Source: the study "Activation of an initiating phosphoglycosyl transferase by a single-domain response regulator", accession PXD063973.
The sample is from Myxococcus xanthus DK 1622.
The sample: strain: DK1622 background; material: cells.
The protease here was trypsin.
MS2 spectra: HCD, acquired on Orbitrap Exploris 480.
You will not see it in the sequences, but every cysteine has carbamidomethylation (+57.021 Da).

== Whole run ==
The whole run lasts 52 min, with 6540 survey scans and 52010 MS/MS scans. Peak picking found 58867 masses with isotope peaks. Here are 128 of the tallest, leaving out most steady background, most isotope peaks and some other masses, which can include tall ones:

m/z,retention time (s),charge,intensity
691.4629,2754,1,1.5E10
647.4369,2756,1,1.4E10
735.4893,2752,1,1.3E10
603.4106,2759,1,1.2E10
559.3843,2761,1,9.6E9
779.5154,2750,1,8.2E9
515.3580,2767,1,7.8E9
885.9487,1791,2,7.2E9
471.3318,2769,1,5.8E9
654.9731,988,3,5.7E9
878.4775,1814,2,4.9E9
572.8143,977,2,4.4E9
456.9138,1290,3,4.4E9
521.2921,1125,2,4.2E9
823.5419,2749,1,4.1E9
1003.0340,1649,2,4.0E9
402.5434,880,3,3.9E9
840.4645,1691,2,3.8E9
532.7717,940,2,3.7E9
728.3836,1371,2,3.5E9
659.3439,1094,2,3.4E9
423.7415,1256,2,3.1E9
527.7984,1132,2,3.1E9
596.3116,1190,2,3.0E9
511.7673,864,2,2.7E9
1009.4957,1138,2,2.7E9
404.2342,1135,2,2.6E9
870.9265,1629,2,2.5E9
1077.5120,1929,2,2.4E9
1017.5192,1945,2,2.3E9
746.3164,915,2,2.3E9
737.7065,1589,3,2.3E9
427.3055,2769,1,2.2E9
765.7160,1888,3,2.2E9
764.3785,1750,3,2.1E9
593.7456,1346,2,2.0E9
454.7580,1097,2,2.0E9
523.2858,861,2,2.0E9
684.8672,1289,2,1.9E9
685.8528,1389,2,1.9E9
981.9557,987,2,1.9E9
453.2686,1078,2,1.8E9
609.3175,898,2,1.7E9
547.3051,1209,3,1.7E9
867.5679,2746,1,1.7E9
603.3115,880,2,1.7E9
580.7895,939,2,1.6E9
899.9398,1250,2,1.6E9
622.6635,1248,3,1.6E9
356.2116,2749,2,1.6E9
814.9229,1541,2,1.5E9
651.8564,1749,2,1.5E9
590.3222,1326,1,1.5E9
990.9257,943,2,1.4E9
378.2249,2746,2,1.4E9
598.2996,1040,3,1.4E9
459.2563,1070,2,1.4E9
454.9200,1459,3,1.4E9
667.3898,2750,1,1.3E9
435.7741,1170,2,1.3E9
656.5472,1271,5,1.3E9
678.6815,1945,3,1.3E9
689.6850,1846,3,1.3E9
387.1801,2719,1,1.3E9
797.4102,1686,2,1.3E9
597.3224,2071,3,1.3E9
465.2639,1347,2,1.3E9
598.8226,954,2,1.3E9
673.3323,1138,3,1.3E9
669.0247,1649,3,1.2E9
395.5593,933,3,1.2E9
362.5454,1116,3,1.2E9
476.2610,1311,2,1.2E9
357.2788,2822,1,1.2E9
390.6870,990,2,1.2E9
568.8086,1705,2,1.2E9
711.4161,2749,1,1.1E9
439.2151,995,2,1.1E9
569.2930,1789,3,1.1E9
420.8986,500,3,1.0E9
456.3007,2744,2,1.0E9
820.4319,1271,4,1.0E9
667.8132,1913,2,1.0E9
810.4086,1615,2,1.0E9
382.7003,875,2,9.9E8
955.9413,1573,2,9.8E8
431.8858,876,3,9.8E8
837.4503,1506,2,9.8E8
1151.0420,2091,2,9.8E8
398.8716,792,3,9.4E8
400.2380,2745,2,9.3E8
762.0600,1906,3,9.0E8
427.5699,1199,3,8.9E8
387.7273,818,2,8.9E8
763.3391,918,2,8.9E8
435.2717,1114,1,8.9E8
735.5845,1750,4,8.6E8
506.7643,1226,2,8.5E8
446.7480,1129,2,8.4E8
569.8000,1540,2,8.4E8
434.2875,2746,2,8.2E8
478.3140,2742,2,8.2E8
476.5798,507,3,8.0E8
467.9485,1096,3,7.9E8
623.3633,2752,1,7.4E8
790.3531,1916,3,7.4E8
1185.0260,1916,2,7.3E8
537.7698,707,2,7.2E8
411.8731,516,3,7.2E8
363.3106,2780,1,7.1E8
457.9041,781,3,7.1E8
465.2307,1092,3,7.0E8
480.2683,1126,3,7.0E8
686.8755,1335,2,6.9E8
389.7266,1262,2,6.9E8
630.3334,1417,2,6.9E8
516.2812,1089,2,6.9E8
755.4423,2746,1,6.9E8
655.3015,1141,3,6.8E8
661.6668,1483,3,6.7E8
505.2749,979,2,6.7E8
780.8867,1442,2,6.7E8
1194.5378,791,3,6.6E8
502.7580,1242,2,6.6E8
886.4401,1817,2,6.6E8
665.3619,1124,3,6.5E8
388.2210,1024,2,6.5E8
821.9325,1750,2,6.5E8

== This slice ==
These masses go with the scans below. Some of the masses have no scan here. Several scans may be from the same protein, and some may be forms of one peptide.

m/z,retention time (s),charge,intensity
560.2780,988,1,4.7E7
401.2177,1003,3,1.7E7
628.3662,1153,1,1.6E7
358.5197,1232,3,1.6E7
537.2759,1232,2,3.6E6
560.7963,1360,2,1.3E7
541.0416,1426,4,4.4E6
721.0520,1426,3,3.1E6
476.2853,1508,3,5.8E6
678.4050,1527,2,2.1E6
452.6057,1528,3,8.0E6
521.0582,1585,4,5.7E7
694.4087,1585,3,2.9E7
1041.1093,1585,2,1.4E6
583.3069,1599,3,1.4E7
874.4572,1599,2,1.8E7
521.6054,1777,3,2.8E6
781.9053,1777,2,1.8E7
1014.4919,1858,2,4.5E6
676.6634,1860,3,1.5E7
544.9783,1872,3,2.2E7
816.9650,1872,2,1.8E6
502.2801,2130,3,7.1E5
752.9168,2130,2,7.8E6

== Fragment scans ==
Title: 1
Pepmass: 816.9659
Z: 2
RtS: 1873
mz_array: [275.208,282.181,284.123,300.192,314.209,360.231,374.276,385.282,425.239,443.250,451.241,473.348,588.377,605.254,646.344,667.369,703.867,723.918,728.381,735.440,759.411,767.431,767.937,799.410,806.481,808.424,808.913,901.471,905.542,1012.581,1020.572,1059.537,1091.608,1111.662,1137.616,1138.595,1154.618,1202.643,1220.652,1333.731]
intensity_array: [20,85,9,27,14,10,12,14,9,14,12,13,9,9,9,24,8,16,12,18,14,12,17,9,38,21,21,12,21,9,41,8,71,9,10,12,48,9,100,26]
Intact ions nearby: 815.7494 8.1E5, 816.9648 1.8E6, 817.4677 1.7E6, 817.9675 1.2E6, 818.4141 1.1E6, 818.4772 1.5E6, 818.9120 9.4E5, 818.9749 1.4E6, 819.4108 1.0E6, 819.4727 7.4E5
First choice: VSLLEADVAFDVVKK (99%)
From: Signal recognition particle protein (ffh, Q1D2W0)
Interpreted peaks:
y2: 275.208
b3-H2O: 282.181
b3: 300.192
SLL internal: 314.209
y3: 374.276
SLLE internal: 443.250
y4: 473.348
y5: 588.377
y12++: 667.369
y13++: 723.918
b7: 728.381
y6: 735.440
y14++: 767.431
y14++ M+1: 767.937
y7: 806.481
y8: 905.542
y9: 1020.572
y10: 1091.608
y11-H2O: 1202.643
y11: 1220.652
y12: 1333.731

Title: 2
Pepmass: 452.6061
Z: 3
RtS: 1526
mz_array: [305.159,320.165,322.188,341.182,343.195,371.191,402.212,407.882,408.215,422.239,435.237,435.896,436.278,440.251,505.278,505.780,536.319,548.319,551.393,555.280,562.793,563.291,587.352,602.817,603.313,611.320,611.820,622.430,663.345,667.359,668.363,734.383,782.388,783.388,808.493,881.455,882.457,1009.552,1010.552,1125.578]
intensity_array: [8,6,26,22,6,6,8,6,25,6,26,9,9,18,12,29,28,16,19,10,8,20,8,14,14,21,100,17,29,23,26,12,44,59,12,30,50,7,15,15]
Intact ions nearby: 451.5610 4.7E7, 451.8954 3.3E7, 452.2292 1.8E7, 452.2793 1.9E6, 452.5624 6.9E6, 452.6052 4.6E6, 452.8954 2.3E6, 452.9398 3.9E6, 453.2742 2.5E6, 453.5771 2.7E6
First choice: KPLLVAADIYRP (90%)
From: Signal recognition particle protein (ffh, Q1D2W0)
Interpreted peaks:
y3: 435.237
y4: 548.319
b5: 551.393
b6: 622.430
y5: 663.345
y6: 734.383
b8: 808.493

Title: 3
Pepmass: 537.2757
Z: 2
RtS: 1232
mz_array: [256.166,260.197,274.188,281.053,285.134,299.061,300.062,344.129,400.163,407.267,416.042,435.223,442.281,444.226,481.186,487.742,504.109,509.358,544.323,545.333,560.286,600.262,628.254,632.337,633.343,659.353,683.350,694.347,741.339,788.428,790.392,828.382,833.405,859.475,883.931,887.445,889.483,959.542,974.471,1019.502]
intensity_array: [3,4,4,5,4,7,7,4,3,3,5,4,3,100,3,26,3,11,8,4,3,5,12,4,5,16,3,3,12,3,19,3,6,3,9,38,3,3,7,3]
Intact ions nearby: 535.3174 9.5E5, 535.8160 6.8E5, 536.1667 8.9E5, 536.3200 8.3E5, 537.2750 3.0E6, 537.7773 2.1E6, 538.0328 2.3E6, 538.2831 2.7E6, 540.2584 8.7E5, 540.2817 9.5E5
First choice: VSPMDHFIK (99%)
From: Signal recognition particle protein (ffh, Q1D2W0)
Interpreted peaks:
a3: 256.166
y2: 260.197
HF internal: 285.134
PMD internal: 344.129
DHF internal: 400.163
y3: 407.267
y7-H2O++: 435.223
y7++: 444.226
PMDH internal: 481.186
y8++: 487.742
y4: 544.323
PMDHF internal: 628.254
y5: 659.353
PMDHFI internal: 741.339
y6: 790.392
y7: 887.445
y8: 974.471

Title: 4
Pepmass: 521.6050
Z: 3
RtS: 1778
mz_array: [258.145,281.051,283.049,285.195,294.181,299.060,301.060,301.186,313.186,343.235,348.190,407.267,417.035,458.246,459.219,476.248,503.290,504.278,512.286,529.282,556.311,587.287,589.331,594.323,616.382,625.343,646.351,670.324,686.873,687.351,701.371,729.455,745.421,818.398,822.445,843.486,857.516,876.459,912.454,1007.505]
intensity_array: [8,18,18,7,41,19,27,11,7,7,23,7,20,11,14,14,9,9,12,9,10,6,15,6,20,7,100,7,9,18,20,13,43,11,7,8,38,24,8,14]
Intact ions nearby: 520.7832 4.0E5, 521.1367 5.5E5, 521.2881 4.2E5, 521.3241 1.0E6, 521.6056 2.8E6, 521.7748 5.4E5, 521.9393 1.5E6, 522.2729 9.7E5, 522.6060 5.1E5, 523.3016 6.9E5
First choice: GQLSGIMMVGLQGSGK (90%)
From: Signal recognition particle protein (ffh, Q1D2W0)
Interpreted peaks:
LSG internal: 258.145
y4: 348.190
y5-NH3: 459.219
y5: 476.248
b6: 556.311
y6: 589.331
y7: 646.351
b7-NH3: 670.324
b7: 687.351
y8: 745.421
b8: 818.398
y9: 876.459
y10: 1007.505

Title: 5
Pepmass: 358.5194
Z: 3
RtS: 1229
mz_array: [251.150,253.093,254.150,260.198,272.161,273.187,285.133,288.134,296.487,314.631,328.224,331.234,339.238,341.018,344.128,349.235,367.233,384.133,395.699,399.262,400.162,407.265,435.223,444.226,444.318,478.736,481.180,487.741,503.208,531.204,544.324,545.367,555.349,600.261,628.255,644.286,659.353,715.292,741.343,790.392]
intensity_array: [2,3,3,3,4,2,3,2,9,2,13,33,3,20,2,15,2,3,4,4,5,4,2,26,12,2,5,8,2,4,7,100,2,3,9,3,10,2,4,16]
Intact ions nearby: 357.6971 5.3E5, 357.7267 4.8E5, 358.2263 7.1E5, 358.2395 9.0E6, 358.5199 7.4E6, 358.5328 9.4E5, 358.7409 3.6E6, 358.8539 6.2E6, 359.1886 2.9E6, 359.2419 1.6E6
Same neutral mass as scan 3, at another charge and at about the same time. Shared peaks include scan 3's y2, y3, y4, y5, y6, y7++ and y8++.
First choice: VSPMDHFIK (99%)
From: Signal recognition particle protein (ffh, Q1D2W0)
Interpreted peaks:
y2: 260.198
y7+++: 296.487
PMD internal: 344.128
MDH internal: 384.133
y6++: 395.699
DHF internal: 400.162
y3: 407.265
y7-H2O++: 435.223
y7++: 444.226
y8-H2O++: 478.736
y8++: 487.741
MDHF internal: 531.204
y4: 544.324
PMDHF internal: 628.255
y5: 659.353
PMDHFI internal: 741.343
y6: 790.392

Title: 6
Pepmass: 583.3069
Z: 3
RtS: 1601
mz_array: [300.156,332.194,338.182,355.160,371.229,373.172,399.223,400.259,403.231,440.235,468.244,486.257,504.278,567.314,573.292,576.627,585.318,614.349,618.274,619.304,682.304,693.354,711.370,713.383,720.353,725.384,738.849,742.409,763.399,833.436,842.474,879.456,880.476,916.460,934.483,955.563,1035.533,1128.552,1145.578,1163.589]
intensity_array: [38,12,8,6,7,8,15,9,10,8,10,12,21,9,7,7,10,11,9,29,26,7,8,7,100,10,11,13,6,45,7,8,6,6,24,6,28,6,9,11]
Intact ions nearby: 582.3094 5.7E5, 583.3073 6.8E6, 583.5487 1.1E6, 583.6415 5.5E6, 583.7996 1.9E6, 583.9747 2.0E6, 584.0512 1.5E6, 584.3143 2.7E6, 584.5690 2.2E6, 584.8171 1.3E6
First choice: SVGELVQTTITDTAGQK (99%)
From: Signal recognition particle protein (ffh, Q1D2W0)
Interpreted peaks:
GEL internal: 300.156
y3: 332.194
b4-H2O: 355.160
b4: 373.172
VGEL internal: 399.223
y4: 403.231
b5-H2O: 468.244
b5: 486.257
y5: 504.278
b6-H2O: 567.314
y11-H2O++: 573.292
y6: 619.304
b7: 713.383
y7: 720.353
y8: 833.436
y9: 934.483
y10: 1035.533
y11-H2O: 1145.578
y11: 1163.589

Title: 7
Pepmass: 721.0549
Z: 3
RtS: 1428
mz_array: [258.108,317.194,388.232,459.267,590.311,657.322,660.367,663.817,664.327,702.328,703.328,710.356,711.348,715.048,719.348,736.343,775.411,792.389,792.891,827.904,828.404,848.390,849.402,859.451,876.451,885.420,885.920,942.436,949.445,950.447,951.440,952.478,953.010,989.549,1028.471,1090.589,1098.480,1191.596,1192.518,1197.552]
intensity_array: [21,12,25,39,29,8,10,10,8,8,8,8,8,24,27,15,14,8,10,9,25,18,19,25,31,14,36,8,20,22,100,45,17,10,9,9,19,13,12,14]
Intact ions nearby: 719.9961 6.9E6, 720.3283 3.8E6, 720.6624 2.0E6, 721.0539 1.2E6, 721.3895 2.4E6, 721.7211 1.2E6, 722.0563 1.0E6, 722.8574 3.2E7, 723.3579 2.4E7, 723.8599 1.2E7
First choice: EKSVGELVQTTITDTAGQKR (90%)
From: Signal recognition particle protein (ffh, Q1D2W0)
Interpreted peaks:
y6: 660.367
parent-H2O+++: 715.048
y7: 775.411
y16++: 859.451
y8: 876.451
y9: 989.549
y10: 1090.589
Apparently also in the isolation window: EQMDALRNSYTEEMAAAAR (3+), giving b2 258.108, y3 317.194, y4 388.232, y5 459.267, y6 590.311, y7 719.348, y8 848.390, y9 949.445

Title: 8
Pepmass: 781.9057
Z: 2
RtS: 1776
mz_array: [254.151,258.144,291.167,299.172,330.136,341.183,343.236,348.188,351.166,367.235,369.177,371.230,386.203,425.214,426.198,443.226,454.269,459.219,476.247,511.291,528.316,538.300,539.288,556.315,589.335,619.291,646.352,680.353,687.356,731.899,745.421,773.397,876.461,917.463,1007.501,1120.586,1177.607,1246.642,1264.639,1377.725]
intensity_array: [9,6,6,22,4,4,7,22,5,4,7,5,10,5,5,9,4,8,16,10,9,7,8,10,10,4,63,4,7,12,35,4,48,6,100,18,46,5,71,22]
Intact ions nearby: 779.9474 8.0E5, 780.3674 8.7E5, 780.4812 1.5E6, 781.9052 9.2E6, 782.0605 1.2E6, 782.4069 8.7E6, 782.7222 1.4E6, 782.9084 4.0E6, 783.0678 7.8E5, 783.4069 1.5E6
Same neutral mass as scan 4, in a different charge state and at about the same time. The peaks in common include that scan's b7, y4, y5, y6, y7, y8, y9 and y10.
First choice: GQLSGIMMVGLQGSGK (99%)
From: Signal recognition particle protein (ffh, Q1D2W0)
Interpreted peaks:
LSG internal: 258.144
y3: 291.167
b3: 299.172
y4: 348.188
b4-NH3: 369.177
LSGI internal: 371.230
b4: 386.203
b5-H2O: 425.214
b5-NH3: 426.198
b5: 443.226
y5-NH3: 459.219
y5: 476.247
a6: 528.316
b6-H2O: 538.300
b6-NH3: 539.288
b6: 556.315
y6: 589.335
y7: 646.352
b7: 687.356
y8: 745.421
parent-NH3++: 773.397
y9: 876.461
b9: 917.463
y10: 1007.501
y11: 1120.586
y12: 1177.607
y13: 1264.639
y14: 1377.725

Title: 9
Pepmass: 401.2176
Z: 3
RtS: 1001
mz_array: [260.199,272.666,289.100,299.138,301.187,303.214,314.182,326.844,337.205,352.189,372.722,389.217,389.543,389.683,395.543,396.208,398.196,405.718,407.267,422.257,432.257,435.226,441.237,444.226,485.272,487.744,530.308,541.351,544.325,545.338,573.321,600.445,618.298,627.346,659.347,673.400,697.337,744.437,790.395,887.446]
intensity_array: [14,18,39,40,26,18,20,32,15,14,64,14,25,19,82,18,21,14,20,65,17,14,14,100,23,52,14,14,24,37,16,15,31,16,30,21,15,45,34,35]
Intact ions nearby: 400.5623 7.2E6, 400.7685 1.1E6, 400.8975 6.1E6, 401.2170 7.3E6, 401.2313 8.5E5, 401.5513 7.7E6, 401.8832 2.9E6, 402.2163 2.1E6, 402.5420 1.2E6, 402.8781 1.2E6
Against scan 3, the neutral mass is about 128.09 Da heavier. Recurring here: scan 3's y2, y3, y4, y5, y6, y7, y7++ and y8++.
First choice: KVSPMDHFIK (99%)
From: Signal recognition particle protein (ffh, Q1D2W0)
Interpreted peaks:
y2: 260.199
y4++: 272.666
b7-NH3++: 389.683
parent-NH3+++: 395.543
b7++: 398.196
y3: 407.267
y7-H2O++: 435.226
y7++: 444.226
y8++: 487.744
y4: 544.325
y5: 659.347
y6: 790.395
y7: 887.446
Apparently also in the isolation window: NEIVAQIEKR (3+), giving y2 303.214, y3 432.257, y4 545.338, y5 673.400, y6 744.437

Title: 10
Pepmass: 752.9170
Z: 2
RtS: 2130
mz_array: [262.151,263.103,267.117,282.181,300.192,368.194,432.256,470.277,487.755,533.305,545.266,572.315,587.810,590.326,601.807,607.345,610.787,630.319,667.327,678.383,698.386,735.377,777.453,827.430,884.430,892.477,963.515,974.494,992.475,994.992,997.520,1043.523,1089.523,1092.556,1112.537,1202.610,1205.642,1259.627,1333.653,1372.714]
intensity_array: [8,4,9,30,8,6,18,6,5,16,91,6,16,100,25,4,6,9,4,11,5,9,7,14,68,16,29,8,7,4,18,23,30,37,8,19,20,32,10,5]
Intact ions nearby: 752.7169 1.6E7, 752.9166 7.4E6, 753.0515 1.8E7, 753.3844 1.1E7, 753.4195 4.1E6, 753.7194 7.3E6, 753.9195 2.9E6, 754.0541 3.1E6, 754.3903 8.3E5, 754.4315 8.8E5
Relative to scan 1, this peptide measures about 128.10 Da lighter. The peaks in common include that scan's b3. Moved by the same mass: scan 1's y6 to 607.345 (y5 here), y7 to 678.383 (y6 here), y8 to 777.453 (y7 here), y9 to 892.477 (y8 here), y10 to 963.515 (y9 here).
First choice: VSLLEADVAFDVVK (99%)
From: Signal recognition particle protein (ffh, Q1D2W0)
Interpreted peaks:
b3-H2O: 282.181
b3: 300.192
y5: 607.345
y6: 678.383
y7: 777.453
y8: 892.477
y9: 963.515
y10: 1092.556
y11: 1205.642
Apparently also in the isolation window: VAPPFKEVEFDIMYGTGISR (3+), giving y2 262.151, y4 432.256, y5 533.305, y6 590.326, y8 884.430, y9 997.520, y10 1112.537, b11 1259.627, b12 1372.714

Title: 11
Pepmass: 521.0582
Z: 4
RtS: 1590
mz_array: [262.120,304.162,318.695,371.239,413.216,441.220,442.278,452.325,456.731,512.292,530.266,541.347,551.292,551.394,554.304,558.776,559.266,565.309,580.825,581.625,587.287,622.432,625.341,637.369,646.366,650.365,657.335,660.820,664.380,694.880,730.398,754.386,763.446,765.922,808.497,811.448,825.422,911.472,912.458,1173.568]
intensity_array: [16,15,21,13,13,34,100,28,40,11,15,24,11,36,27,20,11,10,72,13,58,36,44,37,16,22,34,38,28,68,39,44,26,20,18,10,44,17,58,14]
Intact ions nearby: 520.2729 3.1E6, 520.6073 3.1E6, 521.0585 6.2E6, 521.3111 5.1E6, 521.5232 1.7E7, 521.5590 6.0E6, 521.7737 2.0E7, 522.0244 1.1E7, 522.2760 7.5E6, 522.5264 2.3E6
Relative to scan 2, the neutral mass is about 725.41 Da heavier. Shared peaks include scan 2's b5, b6 and b8.
First choice: KPLLVAADIYRPAAVDQLK (90%)
From: Signal recognition particle protein (ffh, Q1D2W0)
Interpreted peaks:
b4: 452.325
b5: 551.394
y10++: 580.825
b6: 622.432
y11++: 637.369
y12++: 694.880
y13++: 730.398
y14++: 765.922
b8: 808.497
Apparently also in the isolation window: IGAVHSVVFGGFSAEALHER (4+), giving y2 304.162, y3 441.220, y4 554.304, b6 565.309, y5 625.341, b7 664.380, y6 754.386, b8 763.446, y7 825.422, y8 912.458, y11 1173.568

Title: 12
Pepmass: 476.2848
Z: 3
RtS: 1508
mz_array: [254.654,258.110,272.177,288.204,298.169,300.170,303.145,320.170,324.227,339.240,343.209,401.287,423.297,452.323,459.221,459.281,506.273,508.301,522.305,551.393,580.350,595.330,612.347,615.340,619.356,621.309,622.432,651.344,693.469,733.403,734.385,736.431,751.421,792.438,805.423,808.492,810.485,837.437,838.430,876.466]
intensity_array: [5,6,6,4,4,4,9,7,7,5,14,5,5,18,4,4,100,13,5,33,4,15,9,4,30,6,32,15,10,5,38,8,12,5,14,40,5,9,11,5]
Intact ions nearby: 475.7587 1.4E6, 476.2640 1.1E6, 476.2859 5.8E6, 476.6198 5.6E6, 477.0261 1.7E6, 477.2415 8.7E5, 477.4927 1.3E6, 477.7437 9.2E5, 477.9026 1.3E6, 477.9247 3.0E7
Against scan 2, the neutral mass is about 71.04 Da heavier. Shared peaks include that scan's b5, b6 and b8. Moved by the same mass: scan 2's y3 to 506.273 (y4 here), y4 to 619.356 (y5 here), y5 to 734.385 (y6 here), y6 to 805.423 (y7 here).
First choice: KPLLVAADIYRPA (99%)
From: Signal recognition particle protein (ffh, Q1D2W0)
Interpreted peaks:
AAD internal: 258.110
YR internal: 320.170
PLL internal: 324.227
b3: 339.240
y3: 343.209
PLLV internal: 423.297
b4: 452.323
y4: 506.273
b5: 551.393
y5: 619.356
b6: 622.432
b7: 693.469
y6: 734.385
y7: 805.423
b8: 808.492
y8: 876.466

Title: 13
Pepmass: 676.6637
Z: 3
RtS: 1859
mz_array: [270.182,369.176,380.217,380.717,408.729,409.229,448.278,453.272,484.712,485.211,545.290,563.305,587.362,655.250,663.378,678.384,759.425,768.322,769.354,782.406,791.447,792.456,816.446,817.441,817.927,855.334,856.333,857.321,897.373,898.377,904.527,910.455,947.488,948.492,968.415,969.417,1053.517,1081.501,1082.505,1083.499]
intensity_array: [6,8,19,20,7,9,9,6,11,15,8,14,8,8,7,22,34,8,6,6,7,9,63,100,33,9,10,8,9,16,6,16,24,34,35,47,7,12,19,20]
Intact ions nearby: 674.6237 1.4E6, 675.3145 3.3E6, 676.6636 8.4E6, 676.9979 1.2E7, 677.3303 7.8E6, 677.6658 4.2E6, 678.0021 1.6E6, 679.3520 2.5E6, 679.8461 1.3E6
First choice: ICHDELEALMGPVDTSLK (99%)
From: Signal recognition particle protein (ffh, Q1D2W0)
Interpreted peaks:
GPVD internal: 369.176
y7++: 380.217
y8++: 408.729
y4: 448.278
b8++: 484.712
y5-H2O: 545.290
y5: 563.305
b5: 655.250
y7: 759.425
y8: 816.446
b7: 897.373
y9: 947.488
b8: 968.415
b9: 1081.501

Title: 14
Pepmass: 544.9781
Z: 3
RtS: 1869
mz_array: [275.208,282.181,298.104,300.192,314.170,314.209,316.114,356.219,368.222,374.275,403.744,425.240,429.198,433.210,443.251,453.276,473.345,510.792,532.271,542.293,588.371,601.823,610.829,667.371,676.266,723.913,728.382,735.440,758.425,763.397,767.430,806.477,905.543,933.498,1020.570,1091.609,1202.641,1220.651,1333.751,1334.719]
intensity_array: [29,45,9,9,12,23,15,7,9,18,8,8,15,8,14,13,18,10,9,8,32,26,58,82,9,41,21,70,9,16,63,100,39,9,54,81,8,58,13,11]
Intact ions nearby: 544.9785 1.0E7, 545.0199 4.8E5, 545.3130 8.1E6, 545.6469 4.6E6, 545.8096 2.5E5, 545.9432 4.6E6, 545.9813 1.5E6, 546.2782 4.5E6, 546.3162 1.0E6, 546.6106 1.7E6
The same neutral mass as scan 1, at another charge and at about the same time. The peaks in common include scan 1's y7, y8, y9, y10, y11, y12++, y13++ and y14++.
First choice: VSLLEADVAFDVVKK (99%)
From: Signal recognition particle protein (ffh, Q1D2W0)
Interpreted peaks:
y2: 275.208
b3-H2O: 282.181
EAD-H2O internal: 298.104
b3: 300.192
LEA internal: 314.170
SLL internal: 314.209
EAD internal: 316.114
LLE internal: 356.219
y6++: 368.222
y3: 374.275
y7++: 403.744
LEAD internal: 429.198
DVAF internal: 433.210
SLLE internal: 443.251
y8++: 453.276
y4: 473.345
y9++: 510.792
y5: 588.371
y11-H2O++: 601.823
y11++: 610.829
y12++: 667.371
y13++: 723.913
b7: 728.382
y6: 735.440
y14-H2O++: 758.425
y14++: 767.430
y7: 806.477
y8: 905.543
y9: 1020.570
y10: 1091.609
y11-H2O: 1202.641
y11: 1220.651

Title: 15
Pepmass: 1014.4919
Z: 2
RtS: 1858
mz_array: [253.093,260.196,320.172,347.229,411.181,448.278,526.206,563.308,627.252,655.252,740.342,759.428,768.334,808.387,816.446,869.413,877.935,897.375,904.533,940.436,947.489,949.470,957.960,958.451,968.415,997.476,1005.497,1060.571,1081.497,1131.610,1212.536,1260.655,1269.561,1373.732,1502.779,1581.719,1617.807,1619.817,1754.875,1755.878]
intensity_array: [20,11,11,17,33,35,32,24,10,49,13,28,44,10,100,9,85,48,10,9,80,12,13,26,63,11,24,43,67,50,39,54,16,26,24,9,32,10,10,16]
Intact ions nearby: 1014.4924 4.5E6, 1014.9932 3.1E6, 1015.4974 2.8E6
The same neutral mass as scan 13, at another charge and at about the same time. Shared peaks include that scan's b7, b8, b9, y4, y5, y7, y8 and y9.
First choice: ICHDELEALMGPVDTSLK (99%)
From: Signal recognition particle protein (ffh, Q1D2W0)
Interpreted peaks:
HD internal: 253.093
y2: 260.196
y3: 347.229
b3: 411.181
y4: 448.278
b4: 526.206
y5: 563.308
a5: 627.252
b5: 655.252
a6: 740.342
y7: 759.428
b6: 768.334
y8: 816.446
y16-NH3++: 869.413
y16++: 877.935
b7: 897.375
y9: 947.489
y17++: 957.960
b8: 968.415
parent-H2O++: 1005.497
y10: 1060.571
b9: 1081.497
y11: 1131.610
b10: 1212.536
y12: 1260.655
b11: 1269.561
y13: 1373.732
y14: 1502.779
y15: 1617.807
y16: 1754.875
y16 M+1: 1755.878

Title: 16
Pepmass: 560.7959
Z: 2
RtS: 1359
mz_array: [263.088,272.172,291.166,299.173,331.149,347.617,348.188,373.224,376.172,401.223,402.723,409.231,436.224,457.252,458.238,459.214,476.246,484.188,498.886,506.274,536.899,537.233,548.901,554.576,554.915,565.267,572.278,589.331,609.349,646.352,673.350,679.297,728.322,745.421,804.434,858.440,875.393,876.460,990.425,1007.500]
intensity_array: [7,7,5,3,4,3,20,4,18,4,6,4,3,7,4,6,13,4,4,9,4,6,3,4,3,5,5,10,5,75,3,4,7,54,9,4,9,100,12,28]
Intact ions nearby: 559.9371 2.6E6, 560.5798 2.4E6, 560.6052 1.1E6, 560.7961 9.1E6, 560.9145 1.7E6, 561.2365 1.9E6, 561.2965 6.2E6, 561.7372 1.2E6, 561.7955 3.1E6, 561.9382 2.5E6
Against scan 4, the neutral mass is about 442.22 Da lighter. Recurring here: scan 4's y4, y5, y6, y7, y8, y9 and y10. Shifted by that mass: scan 4's b8 to 376.172 (b3 here).
First choice: IMMVGLQGSGK (99%)
From: Signal recognition particle protein (ffh, Q1D2W0)
Interpreted peaks:
MM internal: 263.088
y3: 291.166
GLQ internal: 299.173
y4: 348.188
b3: 376.172
MVGL internal: 401.223
y5-H2O: 458.238
y5-NH3: 459.214
y5: 476.246
y6: 589.331
y7: 646.352
y8: 745.421
y9: 876.460
y10: 1007.500

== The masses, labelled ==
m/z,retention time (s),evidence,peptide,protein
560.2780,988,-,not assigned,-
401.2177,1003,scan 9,KVSPMDHFIK,ffh
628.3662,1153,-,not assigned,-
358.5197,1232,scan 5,VSPMDHFIK,ffh
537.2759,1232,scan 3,VSPMDHFIK,ffh
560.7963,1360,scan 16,IMMVGLQGSGK,ffh
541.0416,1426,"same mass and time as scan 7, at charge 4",EKSVGELVQTTITDTAGQKR,ffh
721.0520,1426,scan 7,EKSVGELVQTTITDTAGQKR,ffh
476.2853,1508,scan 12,KPLLVAADIYRPA,ffh
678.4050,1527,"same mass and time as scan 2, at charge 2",KPLLVAADIYRP,ffh
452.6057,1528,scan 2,KPLLVAADIYRP,ffh
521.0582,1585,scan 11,KPLLVAADIYRPAAVDQLK,ffh
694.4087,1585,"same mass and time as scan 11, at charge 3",KPLLVAADIYRPAAVDQLK,ffh
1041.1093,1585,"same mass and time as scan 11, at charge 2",KPLLVAADIYRPAAVDQLK,ffh
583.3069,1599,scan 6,SVGELVQTTITDTAGQK,ffh
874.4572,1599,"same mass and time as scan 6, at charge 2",SVGELVQTTITDTAGQK,ffh
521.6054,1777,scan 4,GQLSGIMMVGLQGSGK,ffh
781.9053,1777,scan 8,GQLSGIMMVGLQGSGK,ffh
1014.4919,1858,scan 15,ICHDELEALMGPVDTSLK,ffh
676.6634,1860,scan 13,ICHDELEALMGPVDTSLK,ffh
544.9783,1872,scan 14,VSLLEADVAFDVVKK,ffh
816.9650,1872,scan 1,VSLLEADVAFDVVKK,ffh
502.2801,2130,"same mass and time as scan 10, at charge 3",VSLLEADVAFDVVK,ffh
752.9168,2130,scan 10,VSLLEADVAFDVVK,ffh

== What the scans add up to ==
- Scans 1, 2, 3, 4, 5, 6, 7, 8, 9, 10, 11, 12, 13, 14, 15 and 16: 12 peptides of Signal recognition particle protein (ffh, Q1D2W0). These scans cover residues 36-50, 57-104, 109-124 and 141-159 of its 548 residues.